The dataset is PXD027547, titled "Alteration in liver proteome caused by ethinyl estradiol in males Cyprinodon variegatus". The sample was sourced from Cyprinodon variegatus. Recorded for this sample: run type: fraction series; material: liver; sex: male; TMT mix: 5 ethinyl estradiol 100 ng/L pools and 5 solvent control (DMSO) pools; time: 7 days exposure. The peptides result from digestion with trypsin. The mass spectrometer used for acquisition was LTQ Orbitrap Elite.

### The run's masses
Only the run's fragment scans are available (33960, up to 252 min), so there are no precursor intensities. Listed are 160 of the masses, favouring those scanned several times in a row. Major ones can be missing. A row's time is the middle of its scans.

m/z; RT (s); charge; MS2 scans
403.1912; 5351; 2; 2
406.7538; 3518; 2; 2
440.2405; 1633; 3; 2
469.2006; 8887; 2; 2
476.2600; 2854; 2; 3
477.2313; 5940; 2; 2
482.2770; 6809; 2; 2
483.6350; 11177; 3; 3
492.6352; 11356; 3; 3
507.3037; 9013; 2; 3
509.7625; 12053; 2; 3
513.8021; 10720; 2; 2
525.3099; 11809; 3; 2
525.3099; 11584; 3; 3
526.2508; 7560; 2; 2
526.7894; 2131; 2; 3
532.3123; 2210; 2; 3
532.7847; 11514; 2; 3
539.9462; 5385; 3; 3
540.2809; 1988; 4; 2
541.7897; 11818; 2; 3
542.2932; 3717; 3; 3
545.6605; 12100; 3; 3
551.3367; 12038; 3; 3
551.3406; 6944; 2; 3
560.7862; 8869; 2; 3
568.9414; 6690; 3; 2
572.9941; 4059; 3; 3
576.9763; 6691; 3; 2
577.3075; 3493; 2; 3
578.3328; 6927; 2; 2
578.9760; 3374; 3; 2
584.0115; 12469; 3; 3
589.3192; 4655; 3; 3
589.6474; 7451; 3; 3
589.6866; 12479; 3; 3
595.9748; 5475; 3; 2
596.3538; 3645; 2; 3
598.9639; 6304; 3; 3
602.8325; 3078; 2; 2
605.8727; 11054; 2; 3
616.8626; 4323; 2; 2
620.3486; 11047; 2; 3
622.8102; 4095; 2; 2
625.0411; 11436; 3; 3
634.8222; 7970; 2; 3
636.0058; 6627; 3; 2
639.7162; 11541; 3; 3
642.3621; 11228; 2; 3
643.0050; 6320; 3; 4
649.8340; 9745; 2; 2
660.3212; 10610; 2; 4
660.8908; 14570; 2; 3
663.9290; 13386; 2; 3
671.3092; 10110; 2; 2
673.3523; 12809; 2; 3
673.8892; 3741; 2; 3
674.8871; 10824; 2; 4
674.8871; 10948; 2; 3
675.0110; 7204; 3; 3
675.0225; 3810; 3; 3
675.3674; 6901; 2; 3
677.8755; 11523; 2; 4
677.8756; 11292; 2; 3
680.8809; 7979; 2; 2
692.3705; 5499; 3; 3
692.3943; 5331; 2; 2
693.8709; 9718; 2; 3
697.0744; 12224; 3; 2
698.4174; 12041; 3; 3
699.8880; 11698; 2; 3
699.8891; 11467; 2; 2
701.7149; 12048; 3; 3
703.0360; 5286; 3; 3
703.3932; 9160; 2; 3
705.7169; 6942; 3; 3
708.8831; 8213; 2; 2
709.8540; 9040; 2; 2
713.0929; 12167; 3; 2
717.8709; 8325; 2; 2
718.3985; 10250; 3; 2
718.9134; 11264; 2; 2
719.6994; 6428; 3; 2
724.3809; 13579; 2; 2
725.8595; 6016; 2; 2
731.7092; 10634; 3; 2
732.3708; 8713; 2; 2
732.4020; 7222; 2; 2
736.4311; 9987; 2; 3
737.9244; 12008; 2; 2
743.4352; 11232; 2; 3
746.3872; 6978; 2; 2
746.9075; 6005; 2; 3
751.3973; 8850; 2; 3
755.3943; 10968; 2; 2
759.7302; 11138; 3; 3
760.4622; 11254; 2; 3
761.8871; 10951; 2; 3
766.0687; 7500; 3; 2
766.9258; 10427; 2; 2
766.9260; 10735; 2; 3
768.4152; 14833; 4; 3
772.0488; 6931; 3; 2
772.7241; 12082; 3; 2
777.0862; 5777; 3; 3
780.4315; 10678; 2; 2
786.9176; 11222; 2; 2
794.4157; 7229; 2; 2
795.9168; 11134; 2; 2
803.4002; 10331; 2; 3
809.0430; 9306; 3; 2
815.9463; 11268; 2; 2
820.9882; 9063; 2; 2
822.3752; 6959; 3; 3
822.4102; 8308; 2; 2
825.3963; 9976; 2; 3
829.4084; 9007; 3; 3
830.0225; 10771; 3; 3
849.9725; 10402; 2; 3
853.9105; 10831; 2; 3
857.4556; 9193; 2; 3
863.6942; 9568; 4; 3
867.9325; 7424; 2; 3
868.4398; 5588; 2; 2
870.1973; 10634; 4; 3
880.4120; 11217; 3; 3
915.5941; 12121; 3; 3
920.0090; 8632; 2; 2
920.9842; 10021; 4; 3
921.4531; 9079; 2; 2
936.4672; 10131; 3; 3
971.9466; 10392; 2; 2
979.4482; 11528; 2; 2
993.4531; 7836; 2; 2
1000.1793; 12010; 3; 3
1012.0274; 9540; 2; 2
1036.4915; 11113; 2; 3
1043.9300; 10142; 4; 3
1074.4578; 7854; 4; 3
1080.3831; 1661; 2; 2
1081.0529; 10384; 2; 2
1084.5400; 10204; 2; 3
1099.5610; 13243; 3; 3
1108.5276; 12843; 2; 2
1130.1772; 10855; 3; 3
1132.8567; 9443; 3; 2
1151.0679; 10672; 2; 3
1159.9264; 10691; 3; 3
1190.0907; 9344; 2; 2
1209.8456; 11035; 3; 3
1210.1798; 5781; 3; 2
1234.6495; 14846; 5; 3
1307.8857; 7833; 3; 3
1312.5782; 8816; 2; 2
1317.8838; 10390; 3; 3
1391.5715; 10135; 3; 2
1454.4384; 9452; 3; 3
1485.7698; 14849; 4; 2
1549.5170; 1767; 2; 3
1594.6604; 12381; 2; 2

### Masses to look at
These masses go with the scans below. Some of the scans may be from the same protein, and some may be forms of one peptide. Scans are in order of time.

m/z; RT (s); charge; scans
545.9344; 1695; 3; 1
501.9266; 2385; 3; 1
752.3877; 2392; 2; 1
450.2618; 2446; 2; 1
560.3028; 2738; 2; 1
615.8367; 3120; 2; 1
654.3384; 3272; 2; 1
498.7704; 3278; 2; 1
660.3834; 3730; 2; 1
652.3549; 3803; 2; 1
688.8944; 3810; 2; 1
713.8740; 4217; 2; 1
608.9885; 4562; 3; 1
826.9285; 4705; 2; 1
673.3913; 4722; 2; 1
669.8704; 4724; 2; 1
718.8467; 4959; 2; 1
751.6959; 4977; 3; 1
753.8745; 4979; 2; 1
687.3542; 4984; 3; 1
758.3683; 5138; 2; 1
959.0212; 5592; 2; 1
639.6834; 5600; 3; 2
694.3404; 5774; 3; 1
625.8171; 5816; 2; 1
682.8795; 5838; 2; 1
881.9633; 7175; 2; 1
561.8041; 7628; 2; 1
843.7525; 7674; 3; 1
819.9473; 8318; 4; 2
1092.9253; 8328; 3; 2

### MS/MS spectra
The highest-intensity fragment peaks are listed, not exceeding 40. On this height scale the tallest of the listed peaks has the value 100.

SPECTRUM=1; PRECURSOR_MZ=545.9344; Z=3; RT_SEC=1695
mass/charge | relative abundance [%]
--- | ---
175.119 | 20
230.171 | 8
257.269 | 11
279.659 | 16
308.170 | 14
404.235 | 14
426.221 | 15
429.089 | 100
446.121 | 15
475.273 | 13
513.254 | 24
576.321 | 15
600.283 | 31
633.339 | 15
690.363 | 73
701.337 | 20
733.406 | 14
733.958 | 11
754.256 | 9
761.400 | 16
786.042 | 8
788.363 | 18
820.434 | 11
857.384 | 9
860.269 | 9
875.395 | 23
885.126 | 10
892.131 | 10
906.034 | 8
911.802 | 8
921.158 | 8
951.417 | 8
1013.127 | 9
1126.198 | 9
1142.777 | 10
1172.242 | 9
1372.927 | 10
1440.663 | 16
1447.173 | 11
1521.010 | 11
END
Call: [+229.1629]-SSATGGASSTSSGGHR
Confidence in the match: 0.99
Not ruled out: n/a
From: Solute carrier family 35 member D1 (SLC35D1, A0A3Q2CM20)
Peak identities:
y1 175.119
y4 426.221
y5 513.254
y6 600.283
y7 701.337
y8 788.363
y9 875.395
b2 404.235
b3 475.273
b4 576.321
b5 633.339
b6 690.363
b7 761.400
y9-18 857.384
a7 733.406
intact tag 230.171

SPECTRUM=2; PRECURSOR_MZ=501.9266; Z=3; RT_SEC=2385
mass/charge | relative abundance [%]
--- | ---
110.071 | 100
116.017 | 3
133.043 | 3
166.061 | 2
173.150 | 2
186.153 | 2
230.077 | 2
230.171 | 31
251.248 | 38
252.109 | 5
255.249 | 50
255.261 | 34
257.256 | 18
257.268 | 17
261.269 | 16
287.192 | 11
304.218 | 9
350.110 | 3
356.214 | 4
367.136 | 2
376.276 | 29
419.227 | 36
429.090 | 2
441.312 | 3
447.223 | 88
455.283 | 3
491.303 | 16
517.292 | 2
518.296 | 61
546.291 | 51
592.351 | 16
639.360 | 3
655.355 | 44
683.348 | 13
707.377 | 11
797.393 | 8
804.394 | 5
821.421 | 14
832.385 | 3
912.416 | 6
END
Call: [+229.1629]-GC[+57.0215]VHNDTDK[+229.1629]
Confidence in the match: 0.99
Not ruled out: n/a
From: Sterol carrier protein 2b (A0A3Q2GC28)
Peak identities:
y1 376.276
y2 491.303
y3 592.351
y4 707.377
y5 821.421
b1 287.192
b2 447.223
b3 546.291
b4 683.348
b5 797.393
b6 912.416
y5-17 804.394
a2 419.227
a3 518.296
a4 655.355
int(ND) 230.077
int(HN) 252.109
int(HND) 367.136
imm(H) 110.071
imm(C(cam)) 133.043
intact tag 230.171

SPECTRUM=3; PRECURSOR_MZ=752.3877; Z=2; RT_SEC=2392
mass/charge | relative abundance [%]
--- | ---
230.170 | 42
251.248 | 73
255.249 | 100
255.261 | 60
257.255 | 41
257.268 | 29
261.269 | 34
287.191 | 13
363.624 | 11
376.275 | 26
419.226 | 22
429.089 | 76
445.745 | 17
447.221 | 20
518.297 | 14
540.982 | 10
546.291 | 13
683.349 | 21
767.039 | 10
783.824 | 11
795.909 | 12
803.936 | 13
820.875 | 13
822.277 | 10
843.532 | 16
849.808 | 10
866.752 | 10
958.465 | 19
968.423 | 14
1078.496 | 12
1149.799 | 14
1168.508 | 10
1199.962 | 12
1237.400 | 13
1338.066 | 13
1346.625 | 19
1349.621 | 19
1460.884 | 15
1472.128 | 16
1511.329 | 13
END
Same neutral mass as scan 2, at another charge and at about the same time. The peaks in common include scan 2's b1, b2, b3, b4 and y1.
Call: [+229.1629]-GC[+57.0215]VHNDTDK[+229.1629]
Confidence in the match: 0.98
Not ruled out: n/a
From: Sterol carrier protein 2b (A0A3Q2GC28)
Peak identities:
y1 376.275
b1 287.191
b2 447.221
b3 546.291
b4 683.349
a2 419.226
a3 518.297
intact tag 230.170

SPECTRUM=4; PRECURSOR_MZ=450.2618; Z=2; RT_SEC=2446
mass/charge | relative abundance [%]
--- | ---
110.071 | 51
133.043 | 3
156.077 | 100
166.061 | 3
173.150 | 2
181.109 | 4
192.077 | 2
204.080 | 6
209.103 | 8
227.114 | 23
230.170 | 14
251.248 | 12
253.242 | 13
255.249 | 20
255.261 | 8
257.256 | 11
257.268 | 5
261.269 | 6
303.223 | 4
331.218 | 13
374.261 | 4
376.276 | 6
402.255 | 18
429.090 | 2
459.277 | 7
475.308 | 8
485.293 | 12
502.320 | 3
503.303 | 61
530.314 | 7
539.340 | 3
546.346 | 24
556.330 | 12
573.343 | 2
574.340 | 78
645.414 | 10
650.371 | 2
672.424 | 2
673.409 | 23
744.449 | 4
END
Call: [+229.1629]-TATAVAH
Confidence in the match: 0.99
Not ruled out: n/a
From: Small ribosomal subunit protein uS9 (A0A3Q2EBC2)
Peak identities:
y1 156.077
y2 227.114
b1 331.218
b2 402.255
b3 503.303
b4 574.340
b5 673.409
b6 744.449
y2-18 209.103
b3-18 485.293
b4-18 556.330
a1 303.223
a2 374.261
a3 475.308
a4 546.346
a5 645.414
imm(H) 110.071
intact tag 230.170

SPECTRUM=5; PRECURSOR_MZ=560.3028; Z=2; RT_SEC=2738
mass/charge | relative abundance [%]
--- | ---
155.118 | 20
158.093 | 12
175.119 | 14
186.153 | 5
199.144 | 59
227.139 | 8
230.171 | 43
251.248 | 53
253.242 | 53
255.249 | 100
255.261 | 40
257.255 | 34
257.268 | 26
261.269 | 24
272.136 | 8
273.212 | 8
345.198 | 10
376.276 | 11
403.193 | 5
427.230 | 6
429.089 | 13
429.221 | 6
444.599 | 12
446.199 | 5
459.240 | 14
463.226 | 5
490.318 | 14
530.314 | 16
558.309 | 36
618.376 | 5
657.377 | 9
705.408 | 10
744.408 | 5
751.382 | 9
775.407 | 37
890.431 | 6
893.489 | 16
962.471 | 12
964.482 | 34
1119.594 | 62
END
Call: [+229.1629]-DGGVVSSGGR
Confidence in the match: 0.99
Not ruled out: n/a
From: Phosphoribosylglycinamide formyltransferase (A0A3Q2D3C4)
Peak identities:
y1 175.119
y5 463.226
y9 775.407
b1 345.198
b3 459.240
b4 558.309
b5 657.377
b6 744.408
y1-17 158.093
y3-17 272.136
y5-17 446.199
a4 530.314
parent 1119.594
intact tag 230.171

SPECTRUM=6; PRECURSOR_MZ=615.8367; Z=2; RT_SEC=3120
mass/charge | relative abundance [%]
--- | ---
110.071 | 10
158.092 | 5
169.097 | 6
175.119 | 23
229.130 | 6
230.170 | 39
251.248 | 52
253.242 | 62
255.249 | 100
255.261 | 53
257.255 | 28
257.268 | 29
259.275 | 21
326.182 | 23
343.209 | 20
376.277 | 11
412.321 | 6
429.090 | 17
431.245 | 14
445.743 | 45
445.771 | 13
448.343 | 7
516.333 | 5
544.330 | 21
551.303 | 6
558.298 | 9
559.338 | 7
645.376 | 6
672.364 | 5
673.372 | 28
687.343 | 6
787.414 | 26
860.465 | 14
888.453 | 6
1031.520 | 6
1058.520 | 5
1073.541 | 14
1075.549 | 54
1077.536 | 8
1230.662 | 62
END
Call: [+229.1629]-GGSLENTPAR
Confidence in the match: 0.99
Not ruled out: n/a
From: Pleckstrin homology domain containing A5 (A0A3Q2DXV4)
Peak identities:
y1 175.119
y3 343.209
y5 558.298
y6 687.343
b3 431.245
b4 544.330
b5 673.372
b6 787.414
b7 888.453
y1-17 158.092
y2-17 229.130
y3-17 326.182
a4 516.333
a5 645.376
a7 860.465
parent 1230.662
intact tag 230.170

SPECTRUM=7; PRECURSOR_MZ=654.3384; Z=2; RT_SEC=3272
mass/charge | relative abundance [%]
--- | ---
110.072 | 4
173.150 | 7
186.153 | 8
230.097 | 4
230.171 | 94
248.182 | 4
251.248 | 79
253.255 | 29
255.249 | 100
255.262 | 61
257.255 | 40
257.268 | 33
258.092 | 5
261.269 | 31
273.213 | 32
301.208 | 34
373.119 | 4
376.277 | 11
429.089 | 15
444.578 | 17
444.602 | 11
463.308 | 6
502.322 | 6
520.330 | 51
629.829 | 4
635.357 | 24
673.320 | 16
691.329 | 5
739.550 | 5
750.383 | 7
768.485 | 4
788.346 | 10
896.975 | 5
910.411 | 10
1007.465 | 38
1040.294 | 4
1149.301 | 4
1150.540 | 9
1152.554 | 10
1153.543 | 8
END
Call: [+229.1629]-APC[+57.0215]DN[+0.9840]GSK[+229.1629]
Confidence in the match: 0.99
Not ruled out: n/a
From: Fibronectin type-III domain-containing protein 3A (A0A3Q2ECG5)
Peak identities:
y1 376.277
y2 463.308
y3 520.330
y4 635.357
y5 750.383
y6 910.411
y7 1007.465
b1 301.208
b4 673.320
b5 788.346
y3-18 502.322
a1 273.213
int(PC[+57.0215]D) 373.119
intact tag 230.171

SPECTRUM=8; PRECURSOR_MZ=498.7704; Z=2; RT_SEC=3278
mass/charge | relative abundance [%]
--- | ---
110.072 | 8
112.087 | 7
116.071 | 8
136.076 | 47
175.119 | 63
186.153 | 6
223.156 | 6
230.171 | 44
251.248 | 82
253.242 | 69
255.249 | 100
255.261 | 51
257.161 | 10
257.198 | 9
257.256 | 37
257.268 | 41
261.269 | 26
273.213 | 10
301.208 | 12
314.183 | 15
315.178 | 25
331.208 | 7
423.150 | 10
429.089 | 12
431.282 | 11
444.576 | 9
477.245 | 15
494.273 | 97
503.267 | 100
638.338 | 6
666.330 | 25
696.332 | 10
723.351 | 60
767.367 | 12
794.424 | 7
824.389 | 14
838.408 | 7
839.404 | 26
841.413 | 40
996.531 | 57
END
Call: [+229.1629]-ASDYGVR
Confidence in the match: 0.75
Not ruled out: anything else (0.25)
From: Malectin (A0A3Q2DXQ0), if the peptide is right
Peak identities:
y1 175.119
y3 331.208
y4 494.273
y6 696.332
b1 301.208
b3 503.267
b4 666.330
b5 723.351
y2-17 257.161
y3-17 314.183
y4-17 477.245
a1 273.213
a4 638.338
parent 996.531
int(SDYG) 423.150
imm(R-17) 112.087
imm(Y) 136.076
intact tag 230.171

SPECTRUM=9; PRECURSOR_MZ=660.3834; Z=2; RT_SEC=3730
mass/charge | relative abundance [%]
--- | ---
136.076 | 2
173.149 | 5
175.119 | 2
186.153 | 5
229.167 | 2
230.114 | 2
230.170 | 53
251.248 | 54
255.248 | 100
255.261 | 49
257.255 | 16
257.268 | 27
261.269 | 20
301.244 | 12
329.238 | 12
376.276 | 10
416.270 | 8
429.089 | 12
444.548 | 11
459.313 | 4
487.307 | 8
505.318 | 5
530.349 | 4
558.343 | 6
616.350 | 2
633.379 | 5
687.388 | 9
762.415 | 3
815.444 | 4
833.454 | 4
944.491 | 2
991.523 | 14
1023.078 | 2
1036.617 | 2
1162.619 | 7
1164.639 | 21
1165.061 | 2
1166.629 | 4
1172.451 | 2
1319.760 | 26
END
Call: [+229.1629]-VSAAEQEK[+229.1629]
Confidence in the match: 0.99
Not ruled out: n/a
From: Proteoglycan 4-like (A0A3Q2E823)
Peak identities:
y1 376.276
y2 505.318
y3 633.379
y4 762.415
y5 833.454
y7 991.523
b1 329.238
b2 416.270
b3 487.307
b4 558.343
b5 687.388
b6 815.444
b7 944.491
y3-17 616.350
a1 301.244
a3 459.313
a4 530.349
parent 1319.760
int(SAA) 230.114
intact tag 230.170

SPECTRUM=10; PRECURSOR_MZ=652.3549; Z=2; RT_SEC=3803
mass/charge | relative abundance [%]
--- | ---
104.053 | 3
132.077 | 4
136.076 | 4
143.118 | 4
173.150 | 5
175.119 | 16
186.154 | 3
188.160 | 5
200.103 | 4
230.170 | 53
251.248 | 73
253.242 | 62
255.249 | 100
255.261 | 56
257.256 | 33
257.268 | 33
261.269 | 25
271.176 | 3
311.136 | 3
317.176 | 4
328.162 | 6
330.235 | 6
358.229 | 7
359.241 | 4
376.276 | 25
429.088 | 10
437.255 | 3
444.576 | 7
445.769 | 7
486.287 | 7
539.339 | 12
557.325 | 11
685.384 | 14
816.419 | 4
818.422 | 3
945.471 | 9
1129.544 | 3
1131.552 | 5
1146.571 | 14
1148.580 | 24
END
Call: [+229.1629]-QQAQMEAIR
Confidence in the match: 0.90
Not ruled out: n/a
From: Chorein N-terminal domain-containing protein (A0A3Q2C9F4)
Peak identities:
y1 175.119
y3 359.241
y7 818.422
b1 358.229
b2 486.287
b3 557.325
b4 685.384
b5 816.419
b6 945.471
y2-17 271.176
a1 330.235
imm(M) 104.053
intact tag 230.170

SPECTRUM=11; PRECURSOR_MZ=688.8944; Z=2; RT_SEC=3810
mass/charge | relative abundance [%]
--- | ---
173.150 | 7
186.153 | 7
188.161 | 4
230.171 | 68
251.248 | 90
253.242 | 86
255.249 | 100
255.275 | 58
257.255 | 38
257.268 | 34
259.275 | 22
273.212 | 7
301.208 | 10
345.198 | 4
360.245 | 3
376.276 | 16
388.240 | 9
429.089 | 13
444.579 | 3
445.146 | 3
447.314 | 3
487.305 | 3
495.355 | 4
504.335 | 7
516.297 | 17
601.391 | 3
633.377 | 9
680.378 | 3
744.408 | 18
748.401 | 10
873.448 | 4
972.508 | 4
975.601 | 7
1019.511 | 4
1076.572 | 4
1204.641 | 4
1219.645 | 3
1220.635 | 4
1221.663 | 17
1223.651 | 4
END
Call: [+229.1629]-ASQIDEQK[+229.1629]
Confidence in the match: 0.99
Not ruled out: n/a
From: Drebrin-like b (A0A3Q2EGE7)
Peak identities:
y1 376.276
y2 504.335
y3 633.377
y4 748.401
y7 1076.572
b1 301.208
b2 388.240
b3 516.297
b5 744.408
b6 873.448
y2-17 487.305
y6-17 972.508
a1 273.212
a2 360.245
parent-17^2+ 680.378
intact tag 230.171

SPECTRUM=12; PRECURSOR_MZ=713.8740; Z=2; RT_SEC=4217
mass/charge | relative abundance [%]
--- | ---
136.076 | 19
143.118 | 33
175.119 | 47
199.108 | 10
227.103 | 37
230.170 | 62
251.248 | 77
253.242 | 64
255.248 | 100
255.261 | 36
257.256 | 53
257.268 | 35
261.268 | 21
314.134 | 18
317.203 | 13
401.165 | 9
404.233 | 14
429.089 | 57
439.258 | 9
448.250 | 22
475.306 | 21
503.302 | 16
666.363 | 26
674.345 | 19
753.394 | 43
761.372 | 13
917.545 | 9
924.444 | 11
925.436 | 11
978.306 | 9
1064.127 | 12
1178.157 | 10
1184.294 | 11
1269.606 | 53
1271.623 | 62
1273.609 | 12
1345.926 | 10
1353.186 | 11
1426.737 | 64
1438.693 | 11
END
Call: [+229.1629]-SSVYSPESSVR
Confidence in the match: 0.99
Not ruled out: n/a
From: Inositol hexakisphosphate and diphosphoinositol-pentakisphosphate kinase (A0A3Q2FG23)
Peak identities:
y1 175.119
y4 448.250
y6 674.345
y7 761.372
y8 924.444
b1 317.203
b2 404.233
b3 503.302
b4 666.363
b5 753.394
a3 475.306
parent 1426.737
int(SPE) 314.134
int(SPES) 401.165
imm(Y) 136.076
intact tag 230.170

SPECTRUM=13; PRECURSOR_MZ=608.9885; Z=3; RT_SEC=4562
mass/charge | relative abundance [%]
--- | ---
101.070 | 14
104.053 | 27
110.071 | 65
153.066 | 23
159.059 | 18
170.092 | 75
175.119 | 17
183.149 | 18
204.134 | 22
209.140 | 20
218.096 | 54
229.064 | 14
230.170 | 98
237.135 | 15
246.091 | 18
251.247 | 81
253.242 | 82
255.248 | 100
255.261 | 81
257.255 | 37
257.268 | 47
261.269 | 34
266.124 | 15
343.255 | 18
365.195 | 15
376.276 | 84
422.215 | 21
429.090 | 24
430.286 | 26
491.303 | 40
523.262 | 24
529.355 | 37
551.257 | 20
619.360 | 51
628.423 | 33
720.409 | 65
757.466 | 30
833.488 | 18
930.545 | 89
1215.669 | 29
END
Call: NMEGVQHVPLTQDK[+229.1629]
Confidence in the match: 0.99
Not ruled out: n/a
From: Proteasome subunit beta (A0A3Q2CSY2)
Peak identities:
y1 376.276
y2 491.303
y3 619.360
y4 720.409
y5 833.488
y6 930.545
b2 246.091
b2-17 229.064
a2 218.096
int(VQH) 365.195
int(GVQH) 422.215
imm(Q) 101.070
imm(M) 104.053
imm(H) 110.071
intact tag 230.170

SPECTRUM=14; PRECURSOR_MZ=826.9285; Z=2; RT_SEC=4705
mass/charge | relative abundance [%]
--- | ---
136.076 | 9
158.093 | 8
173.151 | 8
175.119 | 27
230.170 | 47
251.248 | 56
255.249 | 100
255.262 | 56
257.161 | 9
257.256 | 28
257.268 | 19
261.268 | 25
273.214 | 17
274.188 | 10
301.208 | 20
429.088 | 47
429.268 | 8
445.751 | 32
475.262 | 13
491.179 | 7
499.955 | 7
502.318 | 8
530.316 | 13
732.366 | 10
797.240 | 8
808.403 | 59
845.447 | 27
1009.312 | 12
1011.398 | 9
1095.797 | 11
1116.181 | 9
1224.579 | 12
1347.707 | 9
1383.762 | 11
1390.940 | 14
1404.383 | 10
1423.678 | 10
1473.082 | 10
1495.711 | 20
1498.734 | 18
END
Call: [+229.1629]-AQTYDLQESNVR
Confidence in the match: 0.99
Not ruled out: n/a
From: a variant or close relative of Septin (A0A3Q2FIB7)
Peak identities:
y1 175.119
y2 274.188
y4 475.262
y6 732.366
y7 845.447
y10 1224.579
b1 301.208
b2 429.268
b3 530.316
b5 808.403
y1-17 158.093
y2-17 257.161
a1 273.214
a3 502.318
imm(Y) 136.076
intact tag 230.170

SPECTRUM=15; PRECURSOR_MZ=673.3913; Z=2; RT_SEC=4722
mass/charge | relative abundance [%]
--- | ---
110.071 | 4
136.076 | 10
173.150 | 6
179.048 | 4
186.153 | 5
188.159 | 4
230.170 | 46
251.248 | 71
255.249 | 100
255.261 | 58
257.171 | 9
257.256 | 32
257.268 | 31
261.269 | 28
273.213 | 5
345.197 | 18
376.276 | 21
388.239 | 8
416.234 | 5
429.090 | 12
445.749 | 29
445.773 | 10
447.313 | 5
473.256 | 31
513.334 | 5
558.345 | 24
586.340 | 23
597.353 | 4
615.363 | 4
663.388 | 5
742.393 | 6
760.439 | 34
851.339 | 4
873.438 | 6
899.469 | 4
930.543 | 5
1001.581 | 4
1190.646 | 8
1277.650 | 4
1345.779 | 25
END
Call: [+229.1629]-DAGLPSEAK[+229.1629]
Confidence in the match: 0.99
Not ruled out: n/a
From: Sulfite oxidase (A0A3Q2DM92)
Peak identities:
y1 376.276
y2 447.313
y4 663.388
y5 760.439
y7 930.543
y8 1001.581
b1 345.197
b2 416.234
b3 473.256
b4 586.340
b7 899.469
y3-18 558.345
a2 388.239
parent 1345.779
intact tag 230.170

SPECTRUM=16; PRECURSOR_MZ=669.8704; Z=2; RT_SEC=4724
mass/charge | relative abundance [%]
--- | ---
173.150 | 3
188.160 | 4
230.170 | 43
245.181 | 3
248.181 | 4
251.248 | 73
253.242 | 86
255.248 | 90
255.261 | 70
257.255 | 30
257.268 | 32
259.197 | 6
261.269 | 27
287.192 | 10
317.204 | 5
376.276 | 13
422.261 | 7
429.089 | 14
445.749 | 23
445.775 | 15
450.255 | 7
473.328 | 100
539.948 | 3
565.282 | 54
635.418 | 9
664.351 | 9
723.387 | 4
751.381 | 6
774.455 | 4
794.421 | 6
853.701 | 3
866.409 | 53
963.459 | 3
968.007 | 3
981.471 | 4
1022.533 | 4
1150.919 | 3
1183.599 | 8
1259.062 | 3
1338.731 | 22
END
Call: [+229.1629]-GYDVSDPK[+229.1629]
Confidence in the match: 0.99
Not ruled out: n/a
From: Proteoglycan 4-like (A0A3Q2E823)
Peak identities:
y1 376.276
y2 473.328
y5 774.455
b1 287.192
b2 450.255
b3 565.282
b4 664.351
b5 751.381
b6 866.409
b7 963.459
a1 259.197
a2 422.261
a5 723.387
parent 1338.731
intact tag 230.170

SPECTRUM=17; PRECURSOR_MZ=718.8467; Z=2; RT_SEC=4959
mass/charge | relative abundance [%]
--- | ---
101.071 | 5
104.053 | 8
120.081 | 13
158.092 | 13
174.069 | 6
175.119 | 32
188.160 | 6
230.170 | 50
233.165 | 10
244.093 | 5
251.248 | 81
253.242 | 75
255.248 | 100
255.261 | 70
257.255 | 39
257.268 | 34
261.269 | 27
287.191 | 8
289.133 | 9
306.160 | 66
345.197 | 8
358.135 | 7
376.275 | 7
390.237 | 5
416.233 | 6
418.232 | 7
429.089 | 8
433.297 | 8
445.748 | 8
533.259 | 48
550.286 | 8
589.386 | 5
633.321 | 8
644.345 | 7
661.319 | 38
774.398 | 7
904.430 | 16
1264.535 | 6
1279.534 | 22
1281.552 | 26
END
Call: [+229.1629]-GMDQINQDMR
Confidence in the match: 0.99
Not ruled out: n/a
From: Synaptosomal-associated protein (A0A3Q2E8I1)
Peak identities:
y1 175.119
y2 306.160
y7 904.430
b1 287.191
b2 418.232
b3 533.259
b4 661.319
b5 774.398
y1-17 158.092
y2-17 289.133
a2 390.237
a4 633.321
int(NQD) 358.135
imm(Q) 101.071
imm(M) 104.053
intact tag 230.170

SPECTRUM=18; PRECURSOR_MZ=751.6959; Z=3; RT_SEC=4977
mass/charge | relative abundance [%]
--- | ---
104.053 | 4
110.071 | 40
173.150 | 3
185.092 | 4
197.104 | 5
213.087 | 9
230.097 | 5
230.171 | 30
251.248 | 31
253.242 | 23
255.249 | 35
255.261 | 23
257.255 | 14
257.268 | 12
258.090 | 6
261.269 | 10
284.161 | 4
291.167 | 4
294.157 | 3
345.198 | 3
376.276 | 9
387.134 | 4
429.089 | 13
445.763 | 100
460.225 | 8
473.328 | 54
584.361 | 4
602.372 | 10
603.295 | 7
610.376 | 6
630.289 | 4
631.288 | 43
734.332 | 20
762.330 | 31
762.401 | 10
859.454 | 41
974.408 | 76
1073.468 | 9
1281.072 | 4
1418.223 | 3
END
Call: [+229.1629]-DDGNMPDVPSHPC[+57.0215]EPK[+229.1629]
Confidence in the match: 0.99
Not ruled out: n/a
From: NADH dehydrogenase [ubiquinone] 1 alpha subcomplex subunit 3 (A0A3Q2CMM2)
Peak identities:
y1 376.276
y2 473.328
y3 602.372
y4 762.401
y5 859.454
b1 345.198
b2 460.225
b4 631.288
b5 762.330
b7 974.408
b8 1073.468
y3-18 584.361
a4 603.295
a5 734.332
int(PS) 185.092
int(PD) 213.087
int(PC[+57.0215]-28) 230.097
int(PC[+57.0215]) 258.090
int(VPS) 284.161
int(PC[+57.0215]E) 387.134
imm(M) 104.053
imm(H) 110.071
intact tag 230.171

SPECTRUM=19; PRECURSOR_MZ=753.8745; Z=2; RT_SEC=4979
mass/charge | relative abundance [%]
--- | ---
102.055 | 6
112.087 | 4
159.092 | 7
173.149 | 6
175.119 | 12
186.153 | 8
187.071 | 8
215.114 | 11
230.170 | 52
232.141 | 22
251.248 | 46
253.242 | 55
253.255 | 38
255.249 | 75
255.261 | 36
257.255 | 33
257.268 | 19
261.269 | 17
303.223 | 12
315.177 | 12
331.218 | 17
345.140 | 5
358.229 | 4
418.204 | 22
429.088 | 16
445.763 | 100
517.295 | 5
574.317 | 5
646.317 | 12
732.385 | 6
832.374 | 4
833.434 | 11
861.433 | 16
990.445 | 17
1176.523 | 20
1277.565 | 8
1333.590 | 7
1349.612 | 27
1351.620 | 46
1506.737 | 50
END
Call: [+229.1629]-TWGTGEVEGEGR
Confidence in the match: 0.99
Not ruled out: n/a
From: Synaptosomal-associated protein (A0A3Q2E8I1)
Peak identities:
y1 175.119
y2 232.141
y4 418.204
y6 646.317
y8 832.374
y10 990.445
y11 1176.523
b1 331.218
b2 517.295
b3 574.317
b5 732.385
b6 861.433
y2-17 215.114
a1 303.223
a6 833.434
parent 1506.737
int(GTGE) 345.140
imm(E) 102.055
imm(R-17) 112.087
imm(W) 159.092
intact tag 230.170

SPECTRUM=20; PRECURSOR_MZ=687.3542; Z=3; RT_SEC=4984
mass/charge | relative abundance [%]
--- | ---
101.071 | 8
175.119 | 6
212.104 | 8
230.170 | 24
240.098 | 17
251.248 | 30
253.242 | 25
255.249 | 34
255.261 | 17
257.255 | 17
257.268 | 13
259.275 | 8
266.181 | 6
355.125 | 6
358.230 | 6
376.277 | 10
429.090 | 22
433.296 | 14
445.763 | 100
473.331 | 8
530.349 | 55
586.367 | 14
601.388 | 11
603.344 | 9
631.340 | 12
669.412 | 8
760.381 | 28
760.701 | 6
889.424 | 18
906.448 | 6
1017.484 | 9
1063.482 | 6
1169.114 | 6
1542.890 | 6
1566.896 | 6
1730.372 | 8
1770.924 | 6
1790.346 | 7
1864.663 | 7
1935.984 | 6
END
Call: [+229.1629]-QSWEEQQQDAAPGK[+229.1629]
Confidence in the match: 0.99
Not ruled out: n/a
From: Drebrin-like b (A0A3Q2EGE7)
Peak identities:
y1 376.277
y2 433.296
y3 530.349
y4 601.388
b1 358.230
b3 631.340
b4 760.381
b5 889.424
b6 1017.484
a3 603.344
imm(Q) 101.071
intact tag 230.170

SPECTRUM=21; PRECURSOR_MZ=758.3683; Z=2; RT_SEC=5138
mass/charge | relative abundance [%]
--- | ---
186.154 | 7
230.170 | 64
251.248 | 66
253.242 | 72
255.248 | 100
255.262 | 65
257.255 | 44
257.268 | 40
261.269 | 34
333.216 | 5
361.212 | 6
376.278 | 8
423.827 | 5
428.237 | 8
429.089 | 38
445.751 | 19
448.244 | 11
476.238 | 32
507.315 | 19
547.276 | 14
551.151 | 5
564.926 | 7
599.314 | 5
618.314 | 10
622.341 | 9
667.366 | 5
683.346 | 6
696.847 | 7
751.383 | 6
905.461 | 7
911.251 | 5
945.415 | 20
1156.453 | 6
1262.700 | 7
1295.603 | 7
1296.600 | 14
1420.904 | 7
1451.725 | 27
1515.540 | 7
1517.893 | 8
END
Call: [+229.1629]-MDAAM[+15.9949]EDMK[+229.1629]
Confidence in the match: 0.90
Not ruled out: n/a
From: glutathione transferase (A0A3Q2FE54)
Peak identities:
y1 376.278
y2 507.315
y3 622.341
y4 751.383
b1 361.212
b2 476.238
b3 547.276
b4 618.314
y6-64 905.461
b7-64 945.415
a1 333.216
a2 448.244
intact tag 230.170

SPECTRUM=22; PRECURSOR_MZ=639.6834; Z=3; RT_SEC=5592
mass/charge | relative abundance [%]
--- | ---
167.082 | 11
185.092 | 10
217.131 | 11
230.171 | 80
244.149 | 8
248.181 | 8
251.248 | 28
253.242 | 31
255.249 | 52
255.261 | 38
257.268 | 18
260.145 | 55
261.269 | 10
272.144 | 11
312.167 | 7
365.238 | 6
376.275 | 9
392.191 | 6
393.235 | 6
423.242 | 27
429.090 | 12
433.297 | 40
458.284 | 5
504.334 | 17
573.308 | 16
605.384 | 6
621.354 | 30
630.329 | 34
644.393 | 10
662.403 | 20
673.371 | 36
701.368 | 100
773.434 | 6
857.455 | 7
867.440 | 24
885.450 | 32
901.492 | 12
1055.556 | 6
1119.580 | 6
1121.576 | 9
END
Call: [+229.1629]-VEDGAPSIGAEGTAGK[+229.1629]
Confidence in the match: 0.99
Not ruled out: n/a
From: Proteoglycan 4-like (A0A3Q2E823)
Peak identities:
y1 376.275
y2 433.297
y3 504.334
y4 605.384
y5 662.403
b2 458.284
b3 573.308
b4 630.329
b5 701.368
b7 885.450
b9 1055.556
y5-18 644.393
y6-18 773.434
y8-18 901.492
b7-18 867.440
a5 673.371
a7 857.455
intact tag 230.171

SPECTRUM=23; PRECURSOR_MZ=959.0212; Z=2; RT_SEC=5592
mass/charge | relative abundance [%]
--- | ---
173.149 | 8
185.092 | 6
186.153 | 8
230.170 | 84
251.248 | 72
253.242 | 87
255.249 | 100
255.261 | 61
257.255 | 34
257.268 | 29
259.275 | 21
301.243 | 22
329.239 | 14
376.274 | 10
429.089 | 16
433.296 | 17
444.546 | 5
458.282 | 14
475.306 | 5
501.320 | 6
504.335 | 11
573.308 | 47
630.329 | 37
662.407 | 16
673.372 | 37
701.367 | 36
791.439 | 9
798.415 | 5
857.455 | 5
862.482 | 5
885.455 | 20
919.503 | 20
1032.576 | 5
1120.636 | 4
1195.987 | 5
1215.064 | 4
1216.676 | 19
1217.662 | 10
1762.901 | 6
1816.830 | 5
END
Same neutral mass as scan 22, at another charge and at about the same time. Shared peaks include scan 22's b3, b4, b5, b7, y1, y2, y3 and y5.
Call: [+229.1629]-VEDGAPSIGAEGTAGK[+229.1629]
Confidence in the match: 0.99
Not ruled out: n/a
From: Proteoglycan 4-like (A0A3Q2E823)
Peak identities:
y1 376.274
y2 433.296
y3 504.335
y5 662.407
y6 791.439
y7 862.482
y8 919.503
y9 1032.576
y11 1216.676
b1 329.239
b2 458.282
b3 573.308
b4 630.329
b5 701.367
b6 798.415
b7 885.455
a1 301.243
a5 673.372
a7 857.455
intact tag 230.170

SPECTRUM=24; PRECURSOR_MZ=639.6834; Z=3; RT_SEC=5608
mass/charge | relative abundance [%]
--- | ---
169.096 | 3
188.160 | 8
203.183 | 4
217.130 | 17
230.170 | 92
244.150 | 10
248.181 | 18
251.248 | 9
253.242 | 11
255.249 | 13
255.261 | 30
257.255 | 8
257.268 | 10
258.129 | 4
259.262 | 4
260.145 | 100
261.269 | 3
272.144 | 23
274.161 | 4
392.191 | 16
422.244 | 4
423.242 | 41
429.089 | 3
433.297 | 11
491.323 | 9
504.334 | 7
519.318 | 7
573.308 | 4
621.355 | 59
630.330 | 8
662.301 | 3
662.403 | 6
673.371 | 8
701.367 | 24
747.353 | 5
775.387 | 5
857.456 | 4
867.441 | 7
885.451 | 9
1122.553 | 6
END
The same precursor as scan 22 and at about the same time. Shared peaks include that scan's b3, b4, b5, b7, y2, y3 and y5.
Call: [+229.1629]-VEDGAPSIGAEGTAGK[+229.1629]
Confidence in the match: 0.90
Not ruled out: n/a
From: Proteoglycan 4-like (A0A3Q2E823)
Peak identities:
y2 433.297
y3 504.334
y5 662.403
b3 573.308
b4 630.330
b5 701.367
b7 885.451
b7-18 867.441
a5 673.371
a7 857.456
intact tag 230.170

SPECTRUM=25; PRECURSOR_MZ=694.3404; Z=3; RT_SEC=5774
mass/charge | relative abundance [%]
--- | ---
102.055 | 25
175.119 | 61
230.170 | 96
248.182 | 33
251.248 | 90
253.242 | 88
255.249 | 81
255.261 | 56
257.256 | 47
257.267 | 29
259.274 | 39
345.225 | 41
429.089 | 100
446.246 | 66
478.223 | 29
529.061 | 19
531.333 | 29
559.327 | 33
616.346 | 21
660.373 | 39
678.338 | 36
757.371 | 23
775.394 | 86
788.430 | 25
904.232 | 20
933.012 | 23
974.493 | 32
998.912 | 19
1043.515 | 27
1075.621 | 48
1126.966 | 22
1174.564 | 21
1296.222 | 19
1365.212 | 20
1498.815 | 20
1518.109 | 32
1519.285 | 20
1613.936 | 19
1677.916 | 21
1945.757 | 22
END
Call: [+229.1629]-ESLTQGESMNPSLSTDR
Confidence in the match: 0.99
Not ruled out: n/a
From: Mitotic spindle positioning (A0A3Q2EB59)
Peak identities:
y1 175.119
y4 478.223
y6 678.338
y7 775.394
b2 446.246
b3 559.327
b4 660.373
b5 788.430
b7 974.493
b8-18 1043.515
b9-18 1174.564
a3 531.333
imm(E) 102.055
intact tag 230.170

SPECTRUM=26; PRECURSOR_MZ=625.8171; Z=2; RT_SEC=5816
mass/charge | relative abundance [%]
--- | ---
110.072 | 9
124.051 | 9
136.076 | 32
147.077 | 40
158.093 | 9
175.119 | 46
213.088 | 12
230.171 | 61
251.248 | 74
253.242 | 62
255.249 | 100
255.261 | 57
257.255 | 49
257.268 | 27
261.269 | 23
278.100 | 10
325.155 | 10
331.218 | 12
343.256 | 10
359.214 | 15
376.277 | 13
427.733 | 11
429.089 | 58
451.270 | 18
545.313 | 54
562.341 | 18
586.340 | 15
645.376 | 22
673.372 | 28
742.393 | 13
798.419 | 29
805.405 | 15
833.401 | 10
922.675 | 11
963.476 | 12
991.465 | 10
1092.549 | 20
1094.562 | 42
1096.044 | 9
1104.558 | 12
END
Call: [+229.1629]-LSDQC[+57.0215]TGLQ
Confidence in the match: 0.99
Not ruled out: n/a
From: a variant or close relative of Tubulin alpha chain (A0A3Q2CGU9)
Peak identities:
y1 147.077
b1 343.256
b3 545.313
b4 673.372
b5 833.401
b7 991.465
b8 1104.558
a4 645.376
a5 805.405
a7 963.476
intact tag 230.171

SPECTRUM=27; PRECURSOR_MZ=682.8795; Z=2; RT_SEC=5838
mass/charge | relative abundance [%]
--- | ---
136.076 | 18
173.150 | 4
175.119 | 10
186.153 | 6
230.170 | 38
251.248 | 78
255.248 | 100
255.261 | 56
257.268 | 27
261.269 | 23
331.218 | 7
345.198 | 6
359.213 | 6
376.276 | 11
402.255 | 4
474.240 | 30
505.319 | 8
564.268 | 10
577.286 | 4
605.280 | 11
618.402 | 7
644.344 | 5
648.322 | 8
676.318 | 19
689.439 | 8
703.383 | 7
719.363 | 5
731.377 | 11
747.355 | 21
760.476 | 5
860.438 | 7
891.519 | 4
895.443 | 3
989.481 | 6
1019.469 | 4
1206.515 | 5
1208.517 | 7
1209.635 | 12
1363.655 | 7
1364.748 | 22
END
Call: [+229.1629]-EDMAALEK[+229.1629]
Confidence in the match: 0.99
Not ruled out: n/a
From: Tubulin alpha chain (A0A3Q2CGU9)
Peak identities:
y1 376.276
y2 505.319
y3 618.402
y4 689.439
y5 760.476
y6 891.519
b1 359.213
b2 474.240
b3 605.280
b4 676.318
b5 747.355
b6 860.438
b7 989.481
a1 331.218
a3 577.286
a4 648.322
a5 719.363
parent 1364.748
intact tag 230.170

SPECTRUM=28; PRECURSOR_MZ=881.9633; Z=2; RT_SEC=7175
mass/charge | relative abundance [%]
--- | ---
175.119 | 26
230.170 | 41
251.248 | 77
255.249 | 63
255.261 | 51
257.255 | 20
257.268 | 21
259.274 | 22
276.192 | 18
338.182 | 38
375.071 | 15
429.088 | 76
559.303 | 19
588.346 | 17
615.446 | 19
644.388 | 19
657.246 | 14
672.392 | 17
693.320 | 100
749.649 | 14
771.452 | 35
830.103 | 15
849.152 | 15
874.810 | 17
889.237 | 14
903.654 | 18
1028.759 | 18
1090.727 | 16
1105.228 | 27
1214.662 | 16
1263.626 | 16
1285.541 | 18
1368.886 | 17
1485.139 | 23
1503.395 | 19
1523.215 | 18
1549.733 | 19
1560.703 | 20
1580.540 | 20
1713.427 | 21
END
Call: [+229.1629]-GQSGLVALDPEEYR
Confidence in the match: 0.90
Not ruled out: n/a
From: 3-oxoacyl-[acyl-carrier-protein] synthase (A0A3Q2E0S9)
Peak identities:
y1 175.119
y2 338.182
y5 693.320
b4 559.303
b5 672.392
b6 771.452
a5 644.388
intact tag 230.170

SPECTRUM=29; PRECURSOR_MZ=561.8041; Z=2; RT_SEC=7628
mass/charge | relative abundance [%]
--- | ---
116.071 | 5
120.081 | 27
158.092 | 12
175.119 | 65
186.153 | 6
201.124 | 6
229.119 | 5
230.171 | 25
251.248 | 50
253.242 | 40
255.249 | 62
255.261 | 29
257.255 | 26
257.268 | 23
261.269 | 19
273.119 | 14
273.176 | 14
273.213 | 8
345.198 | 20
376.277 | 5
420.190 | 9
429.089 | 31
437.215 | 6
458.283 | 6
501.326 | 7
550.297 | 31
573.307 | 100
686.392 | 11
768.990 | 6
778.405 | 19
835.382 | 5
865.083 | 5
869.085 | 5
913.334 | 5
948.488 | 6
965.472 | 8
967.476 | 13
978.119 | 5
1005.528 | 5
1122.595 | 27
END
Call: [+229.1629]-DLDIFDR
Confidence in the match: 0.95
Not ruled out: n/a
From: Malectin (A0A3Q2DXQ0)
Peak identities:
y1 175.119
y3 437.215
y4 550.297
y6 778.405
b1 345.198
b2 458.283
b3 573.307
b4 686.392
b6 948.488
y1-17 158.092
y2-17 273.119
y3-17 420.190
parent 1122.595
int(LD-28) 201.124
int(LD) 229.119
imm(F) 120.081
intact tag 230.171

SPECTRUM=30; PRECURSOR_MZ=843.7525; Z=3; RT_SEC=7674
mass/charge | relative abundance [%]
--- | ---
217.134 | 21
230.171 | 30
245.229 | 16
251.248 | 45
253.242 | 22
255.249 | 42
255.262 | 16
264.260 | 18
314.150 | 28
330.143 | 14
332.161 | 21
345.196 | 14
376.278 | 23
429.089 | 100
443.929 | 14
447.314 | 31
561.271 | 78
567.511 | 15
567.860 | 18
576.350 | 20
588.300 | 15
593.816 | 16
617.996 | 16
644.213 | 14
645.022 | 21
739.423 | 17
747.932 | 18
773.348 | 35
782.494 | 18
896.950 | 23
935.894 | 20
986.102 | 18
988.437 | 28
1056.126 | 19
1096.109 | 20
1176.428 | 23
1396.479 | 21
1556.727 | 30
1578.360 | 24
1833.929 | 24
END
Call: [+229.1629]-DTDPDSQPFSLQETYEAK[+229.1629]
Confidence in the match: 0.90
Not ruled out: n/a
From: Septin (A0A3Q2FIB7)
Peak identities:
y1 376.278
y2 447.314
y3 576.350
y4 739.423
b1 345.196
b3 561.271
b5 773.348
b7 988.437
int(PFS-18) 314.150
int(PFS) 332.161
intact tag 230.171

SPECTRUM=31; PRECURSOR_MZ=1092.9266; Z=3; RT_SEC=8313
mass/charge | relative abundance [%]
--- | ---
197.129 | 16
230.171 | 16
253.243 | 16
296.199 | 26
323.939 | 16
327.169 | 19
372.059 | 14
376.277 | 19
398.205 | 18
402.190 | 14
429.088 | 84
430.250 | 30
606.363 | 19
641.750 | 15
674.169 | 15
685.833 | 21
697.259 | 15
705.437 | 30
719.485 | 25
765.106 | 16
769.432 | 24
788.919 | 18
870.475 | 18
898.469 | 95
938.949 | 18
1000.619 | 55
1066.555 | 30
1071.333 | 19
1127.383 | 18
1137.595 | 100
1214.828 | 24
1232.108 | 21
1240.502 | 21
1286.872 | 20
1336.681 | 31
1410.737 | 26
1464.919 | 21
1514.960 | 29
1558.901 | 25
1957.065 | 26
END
Call: [+229.1629]-EAPLEEPAAPTQAAALTEQEPVVVTEK[+229.1629]
Confidence in the match: 0.90
Not ruled out: n/a
From: Proteoglycan 4-like (A0A3Q2E823)
Peak identities:
y1 376.277
y3 606.363
y4 705.437
y7 1000.619
b2 430.250
b5 769.432
b6 898.469
b8 1066.555
b9 1137.595
a6 870.475
int(APTQ) 398.205
intact tag 230.171

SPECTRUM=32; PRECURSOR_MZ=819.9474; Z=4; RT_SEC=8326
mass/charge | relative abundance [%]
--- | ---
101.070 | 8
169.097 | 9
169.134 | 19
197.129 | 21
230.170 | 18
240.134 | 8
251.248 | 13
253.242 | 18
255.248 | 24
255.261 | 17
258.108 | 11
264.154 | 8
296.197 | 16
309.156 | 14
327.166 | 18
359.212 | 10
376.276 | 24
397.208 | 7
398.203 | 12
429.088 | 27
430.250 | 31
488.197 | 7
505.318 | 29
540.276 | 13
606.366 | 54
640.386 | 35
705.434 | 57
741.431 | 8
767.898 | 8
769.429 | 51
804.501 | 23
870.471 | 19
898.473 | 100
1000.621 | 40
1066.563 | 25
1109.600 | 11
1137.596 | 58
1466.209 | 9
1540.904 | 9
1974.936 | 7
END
The same neutral mass as scan 31, in a different charge state and at about the same time. Recurring here: that scan's b5, b6, b8, b9, y1, y3, y4 and y7.
Call: [+229.1629]-EAPLEEPAAPTQAAALTEQEPVVVTEK[+229.1629]
Confidence in the match: 0.99
Not ruled out: n/a
From: Proteoglycan 4-like (A0A3Q2E823)
Peak identities:
y1 376.276
y2 505.318
y3 606.366
y4 705.434
y5 804.501
y7 1000.621
b1 359.212
b2 430.250
b4 640.386
b5 769.429
b6 898.473
b8 1066.563
b9 1137.596
a5 741.431
a6 870.471
a9 1109.600
int(AP) 169.097
int(PV-28) 169.134
int(PV) 197.129
int(PAA) 240.134
int(EQ) 258.108
int(PVV) 296.197
int(PTQ-18) 309.156
int(PTQ) 327.166
int(APTQ) 398.203
int(TEQE) 488.197
int(PTQAAA) 540.276
imm(Q) 101.070
intact tag 230.170

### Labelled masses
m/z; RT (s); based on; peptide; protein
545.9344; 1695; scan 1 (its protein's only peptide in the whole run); [+229.1629]-SSATGGASSTSSGGHR; SLC35D1 (rests on one peptide)
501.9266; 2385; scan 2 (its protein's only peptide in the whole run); [+229.1629]-GC[+57.0215]VHNDTDK[+229.1629]; Sterol carrier protein 2b (A0A3Q2GC28) (rests on one peptide)
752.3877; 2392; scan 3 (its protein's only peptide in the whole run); [+229.1629]-GC[+57.0215]VHNDTDK[+229.1629]; Sterol carrier protein 2b (A0A3Q2GC28) (rests on one peptide)
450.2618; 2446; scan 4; [+229.1629]-TATAVAH; Small ribosomal subunit protein uS9 (A0A3Q2EBC2)
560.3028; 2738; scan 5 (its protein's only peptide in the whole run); [+229.1629]-DGGVVSSGGR; Phosphoribosylglycinamide formyltransferase (A0A3Q2D3C4) (rests on one peptide)
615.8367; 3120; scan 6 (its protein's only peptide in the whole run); [+229.1629]-GGSLENTPAR; Pleckstrin homology domain containing A5 (A0A3Q2DXV4) (rests on one peptide)
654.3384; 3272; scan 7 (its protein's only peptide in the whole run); [+229.1629]-APC[+57.0215]DN[+0.9840]GSK[+229.1629]; Fibronectin type-III domain-containing protein 3A (A0A3Q2ECG5) (rests on one peptide)
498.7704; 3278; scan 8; [+229.1629]-ASDYGVR (uncertain); Malectin (A0A3Q2DXQ0), if the peptide is right
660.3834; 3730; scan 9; [+229.1629]-VSAAEQEK[+229.1629]; Proteoglycan 4-like (A0A3Q2E823)
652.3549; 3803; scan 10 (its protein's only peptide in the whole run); [+229.1629]-QQAQMEAIR; Chorein N-terminal domain-containing protein (A0A3Q2C9F4) (rests on one peptide)
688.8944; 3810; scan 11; [+229.1629]-ASQIDEQK[+229.1629]; Drebrin-like b (A0A3Q2EGE7)
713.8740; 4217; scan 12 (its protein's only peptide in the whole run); [+229.1629]-SSVYSPESSVR; Inositol hexakisphosphate and diphosphoinositol-pentakisphosphate kinase (A0A3Q2FG23) (rests on one peptide)
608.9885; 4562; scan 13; NMEGVQHVPLTQDK[+229.1629]; Proteasome subunit beta (A0A3Q2CSY2)
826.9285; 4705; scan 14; [+229.1629]-AQTYDLQESNVR; a variant or close relative of Septin (A0A3Q2FIB7)
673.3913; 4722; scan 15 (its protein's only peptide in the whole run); [+229.1629]-DAGLPSEAK[+229.1629]; Sulfite oxidase (A0A3Q2DM92) (rests on one peptide)
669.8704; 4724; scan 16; [+229.1629]-GYDVSDPK[+229.1629]; Proteoglycan 4-like (A0A3Q2E823)
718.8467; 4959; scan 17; [+229.1629]-GMDQINQDMR; Synaptosomal-associated protein (A0A3Q2E8I1)
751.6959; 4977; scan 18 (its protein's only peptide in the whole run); [+229.1629]-DDGNMPDVPSHPC[+57.0215]EPK[+229.1629]; NADH dehydrogenase [ubiquinone] 1 alpha subcomplex subunit 3 (A0A3Q2CMM2) (rests on one peptide)
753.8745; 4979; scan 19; [+229.1629]-TWGTGEVEGEGR; Synaptosomal-associated protein (A0A3Q2E8I1)
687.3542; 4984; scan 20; [+229.1629]-QSWEEQQQDAAPGK[+229.1629]; Drebrin-like b (A0A3Q2EGE7)
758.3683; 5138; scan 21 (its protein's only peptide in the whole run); [+229.1629]-MDAAM[+15.9949]EDMK[+229.1629]; glutathione transferase (A0A3Q2FE54) (rests on one peptide)
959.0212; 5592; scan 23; [+229.1629]-VEDGAPSIGAEGTAGK[+229.1629]; Proteoglycan 4-like (A0A3Q2E823)
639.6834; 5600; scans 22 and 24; [+229.1629]-VEDGAPSIGAEGTAGK[+229.1629]; Proteoglycan 4-like (A0A3Q2E823)
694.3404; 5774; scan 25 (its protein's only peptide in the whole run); [+229.1629]-ESLTQGESMNPSLSTDR; Mitotic spindle positioning (A0A3Q2EB59) (rests on one peptide)
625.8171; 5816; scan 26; [+229.1629]-LSDQC[+57.0215]TGLQ; a variant or close relative of Tubulin alpha chain (A0A3Q2CGU9)
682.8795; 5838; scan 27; [+229.1629]-EDMAALEK[+229.1629]; Tubulin alpha chain (A0A3Q2CGU9)
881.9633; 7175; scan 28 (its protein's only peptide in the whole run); [+229.1629]-GQSGLVALDPEEYR; 3-oxoacyl-[acyl-carrier-protein] synthase (A0A3Q2E0S9) (rests on one peptide)
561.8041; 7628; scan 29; [+229.1629]-DLDIFDR; Malectin (A0A3Q2DXQ0)
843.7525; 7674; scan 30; [+229.1629]-DTDPDSQPFSLQETYEAK[+229.1629]; Septin (A0A3Q2FIB7)
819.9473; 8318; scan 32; [+229.1629]-EAPLEEPAAPTQAAALTEQEPVVVTEK[+229.1629]; Proteoglycan 4-like (A0A3Q2E823)
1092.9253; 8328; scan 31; [+229.1629]-EAPLEEPAAPTQAAALTEQEPVVVTEK[+229.1629]; Proteoglycan 4-like (A0A3Q2E823)

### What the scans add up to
- Scans 9, 16, 22, 23, 24, 31 and 32: 4 peptides of Proteoglycan 4-like (A0A3Q2E823). These scans cover residues 11-18, 37-52 and 177-211 of its 551 residues.
- Scans 11 and 20: 2 peptides of Drebrin-like b (A0A3Q2EGE7). These scans cover residues 229-236 and 252-265 of its 477 residues.
- Scans 14 and 30: 2 peptides of Septin (A0A3Q2FIB7) or of its close relatives.
- Scans 17 and 19: 2 peptides of Synaptosomal-associated protein (A0A3Q2E8I1). These scans cover residues 78-87 and 122-133 of its 233 residues.
- Scans 26 and 27: 2 peptides of Tubulin alpha chain (A0A3Q2CGU9) or of its close relatives.